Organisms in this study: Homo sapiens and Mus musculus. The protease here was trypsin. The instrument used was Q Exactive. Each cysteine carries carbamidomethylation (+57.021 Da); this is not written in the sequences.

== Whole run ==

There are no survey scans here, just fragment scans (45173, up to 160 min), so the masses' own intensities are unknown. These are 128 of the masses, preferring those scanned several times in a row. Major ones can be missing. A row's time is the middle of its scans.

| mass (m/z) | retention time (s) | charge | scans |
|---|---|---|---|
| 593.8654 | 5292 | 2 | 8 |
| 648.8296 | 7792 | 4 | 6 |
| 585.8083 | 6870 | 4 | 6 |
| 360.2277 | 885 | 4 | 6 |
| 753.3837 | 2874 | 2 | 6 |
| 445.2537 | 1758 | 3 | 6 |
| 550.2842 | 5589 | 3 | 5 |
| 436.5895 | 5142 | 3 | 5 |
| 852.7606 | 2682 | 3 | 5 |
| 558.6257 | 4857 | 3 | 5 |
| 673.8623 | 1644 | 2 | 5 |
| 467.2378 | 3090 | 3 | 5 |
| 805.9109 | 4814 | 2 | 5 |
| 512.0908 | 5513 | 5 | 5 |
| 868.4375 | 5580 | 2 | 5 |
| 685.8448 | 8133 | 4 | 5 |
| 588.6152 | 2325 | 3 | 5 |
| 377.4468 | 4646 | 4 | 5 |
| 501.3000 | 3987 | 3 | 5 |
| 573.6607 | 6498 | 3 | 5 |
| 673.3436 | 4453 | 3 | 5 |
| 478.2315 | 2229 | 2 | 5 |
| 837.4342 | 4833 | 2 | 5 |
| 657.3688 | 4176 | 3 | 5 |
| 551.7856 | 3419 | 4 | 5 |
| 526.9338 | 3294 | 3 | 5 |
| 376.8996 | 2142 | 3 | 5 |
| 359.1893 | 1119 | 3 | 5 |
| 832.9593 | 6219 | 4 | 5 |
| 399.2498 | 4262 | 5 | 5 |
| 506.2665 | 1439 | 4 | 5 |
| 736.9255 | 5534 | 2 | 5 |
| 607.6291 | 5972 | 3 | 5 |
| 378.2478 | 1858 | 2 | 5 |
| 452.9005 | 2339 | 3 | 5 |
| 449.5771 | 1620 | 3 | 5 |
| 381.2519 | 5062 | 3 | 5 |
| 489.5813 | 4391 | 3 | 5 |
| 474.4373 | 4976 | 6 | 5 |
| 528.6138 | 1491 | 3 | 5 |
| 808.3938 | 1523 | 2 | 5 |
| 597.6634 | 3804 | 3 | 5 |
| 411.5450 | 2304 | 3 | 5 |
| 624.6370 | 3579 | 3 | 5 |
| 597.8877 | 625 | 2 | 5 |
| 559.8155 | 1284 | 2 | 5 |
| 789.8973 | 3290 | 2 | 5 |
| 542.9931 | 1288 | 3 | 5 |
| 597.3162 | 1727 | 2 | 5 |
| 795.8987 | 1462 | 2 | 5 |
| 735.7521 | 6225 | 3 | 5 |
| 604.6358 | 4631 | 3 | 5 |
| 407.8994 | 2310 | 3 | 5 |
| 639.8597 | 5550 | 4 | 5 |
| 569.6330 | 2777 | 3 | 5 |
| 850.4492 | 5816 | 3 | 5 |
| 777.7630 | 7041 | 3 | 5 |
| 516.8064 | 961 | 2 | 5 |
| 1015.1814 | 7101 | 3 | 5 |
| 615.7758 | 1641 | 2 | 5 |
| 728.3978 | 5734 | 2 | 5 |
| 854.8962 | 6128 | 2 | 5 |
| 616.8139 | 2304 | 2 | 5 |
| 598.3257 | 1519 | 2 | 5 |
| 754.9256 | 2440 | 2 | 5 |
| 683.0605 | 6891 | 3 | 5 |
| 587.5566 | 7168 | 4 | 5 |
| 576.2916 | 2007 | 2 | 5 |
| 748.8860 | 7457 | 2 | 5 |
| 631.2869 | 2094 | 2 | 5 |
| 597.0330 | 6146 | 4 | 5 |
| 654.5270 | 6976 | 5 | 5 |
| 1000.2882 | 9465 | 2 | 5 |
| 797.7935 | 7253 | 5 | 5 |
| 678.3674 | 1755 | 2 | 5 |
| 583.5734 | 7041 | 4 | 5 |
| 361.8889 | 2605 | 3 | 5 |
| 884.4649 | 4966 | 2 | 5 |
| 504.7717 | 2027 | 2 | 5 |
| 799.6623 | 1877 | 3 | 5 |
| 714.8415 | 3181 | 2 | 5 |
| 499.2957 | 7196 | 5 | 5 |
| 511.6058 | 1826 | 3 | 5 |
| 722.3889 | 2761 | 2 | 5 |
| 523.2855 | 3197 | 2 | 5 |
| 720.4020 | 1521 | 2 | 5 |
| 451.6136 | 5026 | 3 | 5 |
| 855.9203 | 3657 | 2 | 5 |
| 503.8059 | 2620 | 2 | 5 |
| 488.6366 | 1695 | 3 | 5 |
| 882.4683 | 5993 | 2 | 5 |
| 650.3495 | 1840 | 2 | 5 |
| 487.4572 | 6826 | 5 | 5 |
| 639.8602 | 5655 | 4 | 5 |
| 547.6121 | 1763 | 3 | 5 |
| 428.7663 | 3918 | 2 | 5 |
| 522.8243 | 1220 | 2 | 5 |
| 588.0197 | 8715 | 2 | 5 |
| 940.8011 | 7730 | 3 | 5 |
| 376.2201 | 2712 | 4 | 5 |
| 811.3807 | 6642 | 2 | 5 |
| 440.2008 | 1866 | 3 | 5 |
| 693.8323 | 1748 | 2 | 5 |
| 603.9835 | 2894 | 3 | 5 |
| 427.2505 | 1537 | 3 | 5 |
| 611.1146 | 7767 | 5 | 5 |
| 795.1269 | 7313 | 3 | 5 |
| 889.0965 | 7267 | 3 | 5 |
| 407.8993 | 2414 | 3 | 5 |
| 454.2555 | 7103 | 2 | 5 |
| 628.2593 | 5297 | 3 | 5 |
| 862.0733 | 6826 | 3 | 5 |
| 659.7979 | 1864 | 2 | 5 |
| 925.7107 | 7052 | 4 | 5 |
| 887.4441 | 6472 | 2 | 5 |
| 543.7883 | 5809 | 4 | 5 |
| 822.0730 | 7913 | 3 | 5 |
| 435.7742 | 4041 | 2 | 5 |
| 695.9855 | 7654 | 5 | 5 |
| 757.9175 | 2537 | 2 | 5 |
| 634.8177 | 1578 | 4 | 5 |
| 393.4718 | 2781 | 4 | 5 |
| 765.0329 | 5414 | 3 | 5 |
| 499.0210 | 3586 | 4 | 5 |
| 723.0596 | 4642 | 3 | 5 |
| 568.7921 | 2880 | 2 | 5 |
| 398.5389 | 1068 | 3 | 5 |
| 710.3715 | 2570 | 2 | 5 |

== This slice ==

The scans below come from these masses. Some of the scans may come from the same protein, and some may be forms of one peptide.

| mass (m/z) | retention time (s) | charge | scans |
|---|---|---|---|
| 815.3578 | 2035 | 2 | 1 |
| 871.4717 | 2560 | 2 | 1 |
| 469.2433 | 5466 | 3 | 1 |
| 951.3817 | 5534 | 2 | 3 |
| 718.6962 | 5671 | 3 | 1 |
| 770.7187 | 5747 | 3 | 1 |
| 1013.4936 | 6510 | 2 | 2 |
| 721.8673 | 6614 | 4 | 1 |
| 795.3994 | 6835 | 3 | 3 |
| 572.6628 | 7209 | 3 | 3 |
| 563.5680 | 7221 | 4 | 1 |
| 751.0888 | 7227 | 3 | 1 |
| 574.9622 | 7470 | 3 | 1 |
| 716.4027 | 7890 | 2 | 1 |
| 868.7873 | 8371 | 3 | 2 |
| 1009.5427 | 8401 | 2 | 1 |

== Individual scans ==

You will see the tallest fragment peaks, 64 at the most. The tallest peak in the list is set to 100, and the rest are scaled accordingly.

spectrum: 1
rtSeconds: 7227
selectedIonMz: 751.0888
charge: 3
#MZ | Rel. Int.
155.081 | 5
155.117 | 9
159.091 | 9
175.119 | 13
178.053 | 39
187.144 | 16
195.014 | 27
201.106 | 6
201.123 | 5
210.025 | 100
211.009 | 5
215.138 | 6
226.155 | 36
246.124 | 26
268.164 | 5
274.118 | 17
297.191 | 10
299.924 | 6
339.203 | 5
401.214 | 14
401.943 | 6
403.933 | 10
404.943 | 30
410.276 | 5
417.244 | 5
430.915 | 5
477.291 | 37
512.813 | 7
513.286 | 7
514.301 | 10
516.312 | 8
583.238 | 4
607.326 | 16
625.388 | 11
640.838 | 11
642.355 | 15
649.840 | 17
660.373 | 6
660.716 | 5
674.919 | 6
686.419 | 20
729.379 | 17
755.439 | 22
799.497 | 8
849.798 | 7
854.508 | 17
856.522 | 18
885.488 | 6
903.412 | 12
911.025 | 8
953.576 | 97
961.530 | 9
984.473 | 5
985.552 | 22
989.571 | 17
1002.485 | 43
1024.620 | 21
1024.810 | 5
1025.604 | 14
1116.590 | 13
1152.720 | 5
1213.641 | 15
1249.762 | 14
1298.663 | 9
Match: SWGTEKVDVPKAPGLGLVLER [almost certain]
Protein: Pseudouridylate synthase 1 homolog (PUS1, Q9Y606)
Ion assignments:
175.119 y1+
417.244 y3+
516.312 y4+
686.419 y6+
799.497 y7+
856.522 y8+
953.576 y9+
477.291 y9++
1024.620 y10+
512.813 y10++
1152.720 y11+
1249.762 y12+
625.388 y12++
674.919 y13++
989.571 y19++
274.118 b2+
903.412 b8+
1002.485 b9+
1298.663 b12+
649.840 b12++
984.473 b9-H2O+
640.838 b12-H2O++
246.124 a2+
155.081 int PG
226.155 int PK
268.164 int PGL
297.191 int PKA
339.203 int APGL
159.091 W immonium

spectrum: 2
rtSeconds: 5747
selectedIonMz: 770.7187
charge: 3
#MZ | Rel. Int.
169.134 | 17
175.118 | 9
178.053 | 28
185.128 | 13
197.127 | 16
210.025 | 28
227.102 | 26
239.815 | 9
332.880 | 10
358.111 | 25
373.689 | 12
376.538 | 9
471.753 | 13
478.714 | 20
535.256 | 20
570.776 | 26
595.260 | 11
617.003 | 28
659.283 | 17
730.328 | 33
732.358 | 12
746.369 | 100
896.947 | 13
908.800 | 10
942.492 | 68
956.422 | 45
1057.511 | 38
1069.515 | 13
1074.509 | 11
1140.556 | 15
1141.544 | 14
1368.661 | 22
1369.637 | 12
Match: AGRMGGEAPELALDPVPQDASTK [highly likely]
Protein: Apoptosis regulator BAX (BAX, Q07812)
Ion assignments:
746.369 y7+
373.689 y7++
942.492 y9+
471.753 y9++
1057.511 y10+
659.283 b7+
730.328 b8+
956.422 b10+
478.714 b10++
1069.515 b11+
535.256 b11++
1140.556 b12+
570.776 b12++
1368.661 b14+
169.134 int PV-CO
185.128 int LA
197.127 int PV
227.102 int PE

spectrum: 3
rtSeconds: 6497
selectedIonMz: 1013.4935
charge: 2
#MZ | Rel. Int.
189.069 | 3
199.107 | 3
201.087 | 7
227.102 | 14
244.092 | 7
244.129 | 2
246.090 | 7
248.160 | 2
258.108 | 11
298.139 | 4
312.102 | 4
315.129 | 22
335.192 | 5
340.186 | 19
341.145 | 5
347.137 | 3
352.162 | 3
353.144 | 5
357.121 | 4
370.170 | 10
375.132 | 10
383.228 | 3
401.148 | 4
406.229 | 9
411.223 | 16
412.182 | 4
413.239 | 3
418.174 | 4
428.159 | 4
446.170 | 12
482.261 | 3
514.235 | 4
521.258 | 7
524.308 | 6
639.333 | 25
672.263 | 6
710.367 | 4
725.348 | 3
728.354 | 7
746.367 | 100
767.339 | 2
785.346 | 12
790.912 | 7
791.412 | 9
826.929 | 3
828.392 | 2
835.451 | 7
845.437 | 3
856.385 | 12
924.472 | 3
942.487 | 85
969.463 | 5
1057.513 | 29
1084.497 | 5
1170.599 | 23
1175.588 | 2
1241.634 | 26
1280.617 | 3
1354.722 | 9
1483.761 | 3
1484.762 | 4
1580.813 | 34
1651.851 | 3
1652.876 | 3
Relative to scan 2, this peptide measures about 284.16 Da lighter. The peaks in common include scan 2's y7+, y9+ and y10+. Moved by the same mass: that scan's b7+ to 375.132 (b4+ here), b8+ to 446.170 (b5+ here), b10+ to 672.263 (b7+ here), b11+ to 785.346 (b8+ here), b12+ to 856.385 (b9+ here).
Match: MGGEAPELALDPVPQDASTK [almost certain]
Protein: Apoptosis regulator BAX (BAX, Q07812)
Ion assignments:
248.160 y2+
335.192 y3+
406.229 y4+
521.258 y5+
746.367 y7+
845.437 y8+
942.487 y9+
1057.513 y10+
1170.599 y11+
1241.634 y12+
1354.722 y13+
1483.761 y14+
1580.813 y15+
790.912 y15++
1651.851 y16+
189.069 b2+
246.090 b3+
375.132 b4+
446.170 b5+
672.263 b7+
785.346 b8+
856.385 b9+
969.463 b10+
1084.497 b11+
1280.617 b13+
728.354 y7-H2O+
924.472 y9-H2O+
357.121 b4-H2O+
428.159 b5-H2O+
767.339 b8-H2O+
347.137 a4+
418.174 a5+
828.392 a9+
199.107 int PE-CO
201.087 int EA
227.102 int PE
244.092 int QD
258.108 int GEA
298.139 int EAP
315.129 int QDA
340.186 int PEL
341.145 int PQD
411.223 int APEL
412.182 int PQDA
413.239 int LALD
524.308 int PELAL
639.333 int PELALD
791.412 y15++ M+1
1484.762 y14+ M+1

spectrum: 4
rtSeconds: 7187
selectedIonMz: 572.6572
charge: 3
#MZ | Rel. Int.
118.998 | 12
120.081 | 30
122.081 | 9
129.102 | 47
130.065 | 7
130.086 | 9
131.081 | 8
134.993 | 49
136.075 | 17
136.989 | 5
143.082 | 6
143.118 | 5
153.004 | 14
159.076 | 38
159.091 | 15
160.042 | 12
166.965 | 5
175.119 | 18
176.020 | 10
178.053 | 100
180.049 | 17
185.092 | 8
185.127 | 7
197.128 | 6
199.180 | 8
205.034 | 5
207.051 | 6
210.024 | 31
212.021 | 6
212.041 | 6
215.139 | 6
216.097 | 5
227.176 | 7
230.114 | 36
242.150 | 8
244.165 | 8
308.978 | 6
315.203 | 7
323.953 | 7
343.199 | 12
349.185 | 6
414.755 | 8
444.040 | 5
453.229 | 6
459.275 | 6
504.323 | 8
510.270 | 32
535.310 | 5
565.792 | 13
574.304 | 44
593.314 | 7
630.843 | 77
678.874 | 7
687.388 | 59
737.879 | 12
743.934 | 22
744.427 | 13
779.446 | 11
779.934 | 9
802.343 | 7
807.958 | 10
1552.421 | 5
Match: TGALLLQGFIQDRAGR [almost certain]
Protein: Apoptosis regulator BAX (BAX, Q07812)
Ion assignments:
175.119 y1+
459.275 y4+
574.304 y5+
510.270 y9++
630.843 y11++
687.388 y12++
743.934 y13++
779.446 y14++
807.958 y15++
159.076 b2+
230.114 b3+
343.199 b4+
565.792 y10-NH3++
678.874 y12-NH3++
131.081 a2+
315.203 a4+
185.127 int AL
199.180 int LL-CO
227.176 int LL
242.150 int LQ
120.081 F immonium

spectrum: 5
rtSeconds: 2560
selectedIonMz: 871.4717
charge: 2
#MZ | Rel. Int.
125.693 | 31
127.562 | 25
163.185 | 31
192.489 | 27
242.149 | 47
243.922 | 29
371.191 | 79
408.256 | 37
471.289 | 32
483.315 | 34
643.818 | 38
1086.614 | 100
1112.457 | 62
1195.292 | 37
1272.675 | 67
Match: IQEVGEPSKEEKAVAK [highly likely]
Protein: Translocation protein SEC62 (SEC62, Q99442)
Ion assignments:
1086.614 y10+
1272.675 y12+
242.149 b2+
371.191 b3+

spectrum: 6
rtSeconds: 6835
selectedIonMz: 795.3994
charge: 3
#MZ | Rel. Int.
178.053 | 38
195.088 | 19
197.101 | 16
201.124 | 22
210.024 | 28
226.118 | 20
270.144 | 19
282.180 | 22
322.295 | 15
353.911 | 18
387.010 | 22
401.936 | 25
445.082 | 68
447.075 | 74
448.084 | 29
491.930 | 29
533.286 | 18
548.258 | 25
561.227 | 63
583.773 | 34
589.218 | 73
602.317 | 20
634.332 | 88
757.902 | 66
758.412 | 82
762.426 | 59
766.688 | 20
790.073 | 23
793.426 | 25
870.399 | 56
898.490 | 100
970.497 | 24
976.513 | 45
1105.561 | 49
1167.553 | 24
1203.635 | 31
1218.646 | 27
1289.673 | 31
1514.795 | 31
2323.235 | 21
Match: SCFGHPLAPQALEDVKTVVCR [almost certain]
Protein: Mitochondrial Rho GTPase 2 (RHOT2, Q8IXI1)
Ion assignments:
533.286 y4+
634.332 y5+
762.426 y6+
976.513 y8+
1105.561 y9+
1218.646 y10+
1289.673 y11+
1514.795 y13+
757.902 y13++
793.426 y14++
898.490 y16++
589.218 b5+
870.399 b8+
548.258 b10++
583.773 b11++
561.227 a5+
195.088 int GH
201.124 int TV
226.118 int PQ
282.180 int PLA

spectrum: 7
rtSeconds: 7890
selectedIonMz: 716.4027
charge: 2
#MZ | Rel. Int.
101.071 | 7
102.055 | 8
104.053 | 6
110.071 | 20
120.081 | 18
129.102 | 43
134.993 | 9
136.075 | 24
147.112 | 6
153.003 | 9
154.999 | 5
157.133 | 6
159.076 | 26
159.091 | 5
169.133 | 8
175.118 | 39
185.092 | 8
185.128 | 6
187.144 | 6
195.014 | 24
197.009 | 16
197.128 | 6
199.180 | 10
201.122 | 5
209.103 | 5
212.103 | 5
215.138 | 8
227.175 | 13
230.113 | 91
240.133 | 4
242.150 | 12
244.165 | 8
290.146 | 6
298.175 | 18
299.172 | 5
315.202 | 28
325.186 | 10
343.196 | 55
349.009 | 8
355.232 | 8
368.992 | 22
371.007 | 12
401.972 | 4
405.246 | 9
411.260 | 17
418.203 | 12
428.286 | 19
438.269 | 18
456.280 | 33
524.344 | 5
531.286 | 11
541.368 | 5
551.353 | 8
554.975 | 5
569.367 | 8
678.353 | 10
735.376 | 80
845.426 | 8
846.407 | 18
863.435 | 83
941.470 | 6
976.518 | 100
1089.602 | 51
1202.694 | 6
Compared with scan 4, the neutral mass is about 284.16 Da lighter. Recurring here: that scan's b2+, b3+, b4+ and y1+. Moved by the same mass: scan 4's y5+ to 290.146 (y2+ here).
Match: TGALLLQGFIQDR [almost certain]
Protein: Apoptosis regulator BAX (BAX, Q07812)
Ion assignments:
175.118 y1+
290.146 y2+
418.203 y3+
531.286 y4+
678.353 y5+
735.376 y6+
863.435 y7+
976.518 y8+
1089.602 y9+
1202.694 y10+
159.076 b2+
230.113 b3+
343.196 b4+
456.280 b5+
569.367 b6+
845.426 y7-H2O+
846.407 y7-NH3+
212.103 b3-H2O+
325.186 b4-H2O+
438.269 b5-H2O+
551.353 b6-H2O+
315.202 a4+
428.286 a5+
541.368 a6+
157.133 int AL-CO
185.128 int AL
199.180 int LL-CO
227.175 int LL
242.150 int LQ
299.172 int LQG
355.232 int LLQ
101.071 Q immonium
120.081 F immonium

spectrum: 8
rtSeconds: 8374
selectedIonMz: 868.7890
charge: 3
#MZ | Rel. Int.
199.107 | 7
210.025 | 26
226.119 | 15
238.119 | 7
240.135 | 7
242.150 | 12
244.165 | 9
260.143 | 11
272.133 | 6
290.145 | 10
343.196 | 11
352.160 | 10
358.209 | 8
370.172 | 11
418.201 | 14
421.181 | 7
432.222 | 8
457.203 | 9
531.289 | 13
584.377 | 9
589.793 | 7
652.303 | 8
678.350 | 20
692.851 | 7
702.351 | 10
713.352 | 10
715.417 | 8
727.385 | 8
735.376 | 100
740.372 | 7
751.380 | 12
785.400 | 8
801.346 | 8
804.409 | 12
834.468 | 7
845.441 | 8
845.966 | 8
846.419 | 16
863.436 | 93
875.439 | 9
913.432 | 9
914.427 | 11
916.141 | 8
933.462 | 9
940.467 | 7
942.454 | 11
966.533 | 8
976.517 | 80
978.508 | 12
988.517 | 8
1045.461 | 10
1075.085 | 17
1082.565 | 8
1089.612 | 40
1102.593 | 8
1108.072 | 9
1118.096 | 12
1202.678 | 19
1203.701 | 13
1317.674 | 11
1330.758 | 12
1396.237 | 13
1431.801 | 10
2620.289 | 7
Compared with scan 7, this peptide measures about 1172.55 Da heavier. The peaks in common include scan 7's y3+, y4+, y5+, y6+, y7+, y8+, y9+ and y10+.
Match: GGGPTSSEQIMKTGALLLQGFIQDR [almost certain]
Protein: Apoptosis regulator BAX (BAX, Q07812)
Ion assignments:
290.145 y2+
418.201 y3+
531.289 y4+
678.350 y5+
735.376 y6+
863.436 y7+
432.222 y7++
976.517 y8+
1089.612 y9+
1202.678 y10+
1330.758 y12+
1431.801 y13+
845.966 y15++
966.533 y17++
1118.096 y20++
370.172 b5+
457.203 b6+
801.346 b9+
914.427 b10+
1045.461 b11+
272.133 y2-H2O+
845.441 y7-H2O+
846.419 y7-NH3+
352.160 b5-H2O+
199.107 int PT
242.150 int QI
260.143 int MK
343.196 int TGAL
358.209 int KTGA

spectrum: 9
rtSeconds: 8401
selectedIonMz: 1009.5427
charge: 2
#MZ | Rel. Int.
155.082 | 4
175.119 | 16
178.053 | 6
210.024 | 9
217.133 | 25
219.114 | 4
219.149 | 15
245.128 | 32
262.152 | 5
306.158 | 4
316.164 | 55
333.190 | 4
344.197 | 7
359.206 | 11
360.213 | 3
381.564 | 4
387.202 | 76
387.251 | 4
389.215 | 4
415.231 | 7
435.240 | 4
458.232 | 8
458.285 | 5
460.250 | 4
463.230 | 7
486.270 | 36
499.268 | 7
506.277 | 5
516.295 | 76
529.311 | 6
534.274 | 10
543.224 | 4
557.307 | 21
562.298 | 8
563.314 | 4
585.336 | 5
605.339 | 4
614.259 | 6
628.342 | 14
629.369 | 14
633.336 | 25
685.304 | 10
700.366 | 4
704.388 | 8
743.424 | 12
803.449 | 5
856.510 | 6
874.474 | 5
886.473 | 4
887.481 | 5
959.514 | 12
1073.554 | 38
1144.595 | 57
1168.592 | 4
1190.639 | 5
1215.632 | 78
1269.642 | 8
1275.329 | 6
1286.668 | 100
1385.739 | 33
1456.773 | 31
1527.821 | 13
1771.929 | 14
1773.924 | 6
Match: MLAARPPHWGPHRAPAPR [highly likely]
Protein: Isoform 3 of Dual specificity tyrosine-phosphorylation-regulated kinase 1B (Dyrk1b, Q9Z188-3, Mus musculus)
Ion assignments:
175.119 y1+
1144.595 y10+
1773.924 y16+
887.481 y16++
245.128 b2+
316.164 b3+
387.202 b4+
874.474 b8+
217.133 a2+
359.206 a4+

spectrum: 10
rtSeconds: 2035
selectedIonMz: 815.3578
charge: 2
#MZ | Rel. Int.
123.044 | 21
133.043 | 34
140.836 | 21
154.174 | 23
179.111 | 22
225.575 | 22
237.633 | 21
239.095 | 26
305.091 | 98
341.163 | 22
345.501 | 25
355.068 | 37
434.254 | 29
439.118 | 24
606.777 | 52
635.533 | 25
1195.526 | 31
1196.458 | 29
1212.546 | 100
Match: SGCIPENHGEDMRK [about even]
Protein: Pseudouridylate synthase 1 homolog (PUS1, Q9Y606), if the peptide is right
Ion assignments:
434.254 y3+
1212.546 y10+
606.777 y10++
305.091 b3+
1196.458 b11+
1195.526 y10-NH3+
133.043 C(cam) immonium

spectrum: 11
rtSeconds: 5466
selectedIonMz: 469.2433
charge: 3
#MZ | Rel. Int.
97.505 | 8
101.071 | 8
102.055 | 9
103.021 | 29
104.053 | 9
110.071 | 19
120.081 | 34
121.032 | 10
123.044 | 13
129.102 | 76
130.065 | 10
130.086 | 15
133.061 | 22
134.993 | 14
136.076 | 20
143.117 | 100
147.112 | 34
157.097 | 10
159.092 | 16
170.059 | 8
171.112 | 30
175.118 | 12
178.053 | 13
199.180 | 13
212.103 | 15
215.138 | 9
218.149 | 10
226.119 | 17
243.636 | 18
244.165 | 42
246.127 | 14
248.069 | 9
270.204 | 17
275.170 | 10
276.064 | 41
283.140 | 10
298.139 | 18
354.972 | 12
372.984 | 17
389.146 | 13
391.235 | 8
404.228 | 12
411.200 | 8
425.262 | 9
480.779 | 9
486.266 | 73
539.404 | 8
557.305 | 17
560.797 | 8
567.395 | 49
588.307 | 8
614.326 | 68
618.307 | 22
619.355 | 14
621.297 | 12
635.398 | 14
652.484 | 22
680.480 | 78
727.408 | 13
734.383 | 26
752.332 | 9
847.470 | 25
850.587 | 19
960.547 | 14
Match: AVDCLLDSKWAK [almost certain]
Protein: Translocation protein SEC62 (SEC62, Q99442)
Ion assignments:
147.112 y1+
218.149 y2+
404.228 y3+
619.355 y5+
734.383 y6+
847.470 y7+
960.547 y8+
480.779 y8++
560.797 y9++
618.307 y10++
171.112 b2+
129.102 y1-H2O+
130.086 y1-NH3+
621.297 b11-H2O++
143.117 a2+
389.146 int DCL
159.092 W immonium
Probable co-eluting peptide: VLRVVLLGAPNAGK (3+), giving y3+ 275.170, y5+ 486.266, y6+ 557.305, b5+ 567.395, y7+ 614.326, b6+ 680.480, y8+ 727.408, b8+ 850.587

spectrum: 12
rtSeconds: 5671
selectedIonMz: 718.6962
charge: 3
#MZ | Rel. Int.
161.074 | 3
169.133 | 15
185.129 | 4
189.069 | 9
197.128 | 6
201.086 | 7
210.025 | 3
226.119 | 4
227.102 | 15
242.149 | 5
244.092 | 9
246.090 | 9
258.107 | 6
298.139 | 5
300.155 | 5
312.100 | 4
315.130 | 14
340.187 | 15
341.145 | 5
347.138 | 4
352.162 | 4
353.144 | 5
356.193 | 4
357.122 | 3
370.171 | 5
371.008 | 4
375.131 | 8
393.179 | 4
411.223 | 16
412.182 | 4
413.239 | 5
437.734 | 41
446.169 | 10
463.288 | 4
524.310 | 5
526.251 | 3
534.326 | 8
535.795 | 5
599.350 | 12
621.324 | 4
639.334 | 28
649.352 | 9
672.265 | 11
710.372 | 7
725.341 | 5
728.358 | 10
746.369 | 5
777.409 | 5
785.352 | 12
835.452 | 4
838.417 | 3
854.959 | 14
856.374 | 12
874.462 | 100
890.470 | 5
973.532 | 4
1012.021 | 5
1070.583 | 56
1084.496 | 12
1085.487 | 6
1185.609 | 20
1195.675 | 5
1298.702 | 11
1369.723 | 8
Against scan 3, this peptide measures about 128.09 Da heavier. The peaks in common include scan 3's b2+, b3+, b4+, b5+, b7+, b8+ and b11+. Shifted by that mass: scan 3's y3+ to 463.288 (y4+ here), y4+ to 534.326 (y5+ here), y5+ to 649.352 (y6+ here), y7+ to 874.462 (y8+ here), y8+ to 973.532 (y9+ here).
Match: MGGEAPELALDPVPQDASTKK [almost certain]
Protein: Apoptosis regulator BAX (BAX, Q07812)
Ion assignments:
463.288 y4+
534.326 y5+
649.352 y6+
777.409 y7+
874.462 y8+
437.734 y8++
973.532 y9+
1070.583 y10+
535.795 y10++
1185.609 y11+
1298.702 y12+
1369.723 y13+
854.959 y16++
890.470 y17++
1012.021 y20++
189.069 b2+
246.090 b3+
375.131 b4+
446.169 b5+
672.265 b7+
785.352 b8+
1084.496 b11+
357.122 b4-H2O+
161.074 a2+
347.138 a4+
169.133 int PV-CO
185.129 int LA
197.128 int PV
201.086 int EA
226.119 int PQ
227.102 int PE
244.092 int QD
258.107 int GEA
298.139 int EAP
300.155 int ALD
315.130 int QDA
340.187 int PEL
341.145 int PQD
411.223 int APEL
412.182 int PQDA
413.239 int LALD
524.310 int PELAL
639.334 int PELALD

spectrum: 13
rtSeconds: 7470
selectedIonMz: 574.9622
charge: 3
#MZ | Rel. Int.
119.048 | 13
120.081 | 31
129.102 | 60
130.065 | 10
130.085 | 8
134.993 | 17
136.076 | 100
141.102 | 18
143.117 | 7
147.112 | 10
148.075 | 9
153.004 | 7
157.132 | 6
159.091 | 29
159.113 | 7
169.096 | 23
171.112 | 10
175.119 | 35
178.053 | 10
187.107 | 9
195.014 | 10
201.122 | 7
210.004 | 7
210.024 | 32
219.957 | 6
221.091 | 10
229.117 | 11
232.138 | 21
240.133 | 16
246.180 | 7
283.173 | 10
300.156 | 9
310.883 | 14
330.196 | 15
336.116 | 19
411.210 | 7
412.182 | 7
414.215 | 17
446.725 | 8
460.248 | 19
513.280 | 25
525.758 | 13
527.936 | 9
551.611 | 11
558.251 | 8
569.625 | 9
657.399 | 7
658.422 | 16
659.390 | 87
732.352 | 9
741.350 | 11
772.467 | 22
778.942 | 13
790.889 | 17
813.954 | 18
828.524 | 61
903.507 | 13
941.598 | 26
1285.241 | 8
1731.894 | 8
Match: YGDLANWMIPGKMVK [almost certain]
Protein: Succinyl-CoA:3-ketoacid coenzyme A transferase 1, mitochondrial (OXCT1, P55809)
Ion assignments:
147.112 y1+
246.180 y2+
659.390 y6+
330.196 y6++
772.467 y7+
903.507 y8+
221.091 b2+
336.116 b3+
129.102 y1-H2O+
130.085 y1-NH3+
283.173 int PGK
300.156 int DLA
414.215 int PGKM
513.280 int PGKMV
136.076 Y immonium
159.091 W immonium

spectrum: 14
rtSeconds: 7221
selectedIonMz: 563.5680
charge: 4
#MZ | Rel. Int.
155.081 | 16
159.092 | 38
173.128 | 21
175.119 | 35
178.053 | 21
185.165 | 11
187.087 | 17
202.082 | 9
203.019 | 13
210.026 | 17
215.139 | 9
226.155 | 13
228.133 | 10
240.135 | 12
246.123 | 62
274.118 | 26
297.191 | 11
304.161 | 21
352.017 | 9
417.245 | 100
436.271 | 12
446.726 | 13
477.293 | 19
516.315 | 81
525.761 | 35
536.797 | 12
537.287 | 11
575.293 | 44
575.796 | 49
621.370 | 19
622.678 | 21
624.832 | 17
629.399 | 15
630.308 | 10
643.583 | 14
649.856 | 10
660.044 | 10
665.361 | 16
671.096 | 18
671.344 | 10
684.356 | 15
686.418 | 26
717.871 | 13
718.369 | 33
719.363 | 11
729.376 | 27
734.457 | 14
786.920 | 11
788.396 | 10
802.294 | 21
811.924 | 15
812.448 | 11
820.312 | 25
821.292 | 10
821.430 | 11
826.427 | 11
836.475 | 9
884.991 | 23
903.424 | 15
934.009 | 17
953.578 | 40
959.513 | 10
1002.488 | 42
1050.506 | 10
Same neutral mass as scan 1, in a different charge state and at about the same time. Shared peaks include scan 1's b8+, b9+, y1+, y3+, y4+, y6+, y9+ and y9++.
Match: SWGTEKVDVPKAPGLGLVLER [almost certain]
Protein: Pseudouridylate synthase 1 homolog (PUS1, Q9Y606)
Ion assignments:
175.119 y1+
304.161 y2+
417.245 y3+
516.315 y4+
629.399 y5+
686.418 y6+
953.578 y9+
477.293 y9++
660.044 y19+++
274.118 b2+
788.396 b7+
903.424 b8+
1002.488 b9+
811.924 b16++
717.871 b14-H2O++
718.369 b14-NH3++
246.123 a2+
155.081 int PG
226.155 int PK
228.133 int GLG
297.191 int PKA
159.092 W immonium

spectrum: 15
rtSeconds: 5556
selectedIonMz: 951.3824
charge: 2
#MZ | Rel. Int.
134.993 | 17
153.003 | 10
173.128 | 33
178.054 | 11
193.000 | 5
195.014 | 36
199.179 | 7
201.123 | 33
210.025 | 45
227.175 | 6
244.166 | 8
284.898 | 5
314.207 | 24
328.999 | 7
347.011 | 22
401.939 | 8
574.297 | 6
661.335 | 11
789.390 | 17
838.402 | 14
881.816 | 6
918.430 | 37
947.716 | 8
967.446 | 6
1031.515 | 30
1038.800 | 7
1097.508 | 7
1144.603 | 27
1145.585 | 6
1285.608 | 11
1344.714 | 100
Match: unidentified

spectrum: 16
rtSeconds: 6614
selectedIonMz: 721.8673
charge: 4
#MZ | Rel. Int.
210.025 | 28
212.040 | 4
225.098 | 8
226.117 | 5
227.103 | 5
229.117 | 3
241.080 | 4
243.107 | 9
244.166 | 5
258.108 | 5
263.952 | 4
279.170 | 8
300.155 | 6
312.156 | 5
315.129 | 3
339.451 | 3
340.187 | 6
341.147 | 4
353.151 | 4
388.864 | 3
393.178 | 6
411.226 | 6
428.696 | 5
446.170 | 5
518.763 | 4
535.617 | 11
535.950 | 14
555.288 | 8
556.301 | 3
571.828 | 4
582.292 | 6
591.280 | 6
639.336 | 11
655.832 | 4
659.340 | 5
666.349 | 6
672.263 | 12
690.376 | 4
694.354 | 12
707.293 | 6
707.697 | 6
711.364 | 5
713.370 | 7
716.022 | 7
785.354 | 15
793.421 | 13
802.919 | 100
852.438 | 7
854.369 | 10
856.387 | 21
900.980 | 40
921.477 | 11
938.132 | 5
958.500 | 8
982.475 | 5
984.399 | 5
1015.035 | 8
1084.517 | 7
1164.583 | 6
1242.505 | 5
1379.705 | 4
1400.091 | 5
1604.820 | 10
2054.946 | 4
Compared with scan 12, this peptide measures about 730.37 Da heavier. The peaks in common include scan 12's b5+, b7+, b8+ and b11+. Moved by the same mass, divided by the ion's charge: scan 12's y6+ to 1379.705 (y12+ here), y8+ to 1604.820 (y14+ here), y8++ to 802.919 (y14++ here), y10++ to 900.980 (y16++ here).
Match: MGGEAPELALDPVPQDASTKKLSECLK [highly likely]
Protein: Apoptosis regulator BAX (BAX, Q07812)
Ion assignments:
1379.705 y12+
690.376 y12++
1604.820 y14+
802.919 y14++
535.617 y14+++
852.438 y15++
900.980 y16++
958.500 y17++
639.336 y17+++
1015.035 y18++
446.170 b5+
672.263 b7+
785.354 b8+
856.387 b9+
1084.517 b11+
226.117 int PQ
227.103 int PE
229.117 int LD
258.108 int GEA
300.155 int ALD
312.156 int DPV
315.129 int QDA
340.187 int PEL
341.147 int PQD
411.226 int APEL
535.950 y14+++ M+1

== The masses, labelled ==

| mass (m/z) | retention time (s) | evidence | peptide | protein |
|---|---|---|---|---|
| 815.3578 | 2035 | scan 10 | SGCIPENHGEDMRK (uncertain) | PUS1, if the peptide is right |
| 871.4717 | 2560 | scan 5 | IQEVGEPSKEEKAVAK | SEC62 |
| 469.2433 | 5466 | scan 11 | AVDCLLDSKWAK | SEC62 |
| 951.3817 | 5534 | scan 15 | unlabelled | - |
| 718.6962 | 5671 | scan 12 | MGGEAPELALDPVPQDASTKK | BAX |
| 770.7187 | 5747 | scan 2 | AGRMGGEAPELALDPVPQDASTK | BAX |
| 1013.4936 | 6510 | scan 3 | MGGEAPELALDPVPQDASTK | BAX |
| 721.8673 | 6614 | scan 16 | MGGEAPELALDPVPQDASTKKLSECLK | BAX |
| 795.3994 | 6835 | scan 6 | SCFGHPLAPQALEDVKTVVCR | RHOT2 |
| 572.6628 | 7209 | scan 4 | TGALLLQGFIQDRAGR | BAX |
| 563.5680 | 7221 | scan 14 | SWGTEKVDVPKAPGLGLVLER | PUS1 |
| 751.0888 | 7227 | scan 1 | SWGTEKVDVPKAPGLGLVLER | PUS1 |
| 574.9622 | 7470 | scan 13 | YGDLANWMIPGKMVK | OXCT1 |
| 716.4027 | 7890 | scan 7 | TGALLLQGFIQDR | BAX |
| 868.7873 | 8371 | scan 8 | GGGPTSSEQIMKTGALLLQGFIQDR | BAX |
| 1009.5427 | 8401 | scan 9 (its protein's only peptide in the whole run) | MLAARPPHWGPHRAPAPR | Dyrk1b (rests on one peptide) |

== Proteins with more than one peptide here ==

- Scans 2, 3, 4, 7, 8, 12 and 16: 7 peptides of Apoptosis regulator BAX (BAX, Q07812). These scans cover residues 10-64 of its 192 residues.
- Scans 5 and 11: 2 peptides of Translocation protein SEC62 (SEC62, Q99442). These scans cover residues 11-26 and 52-63 of its 399 residues.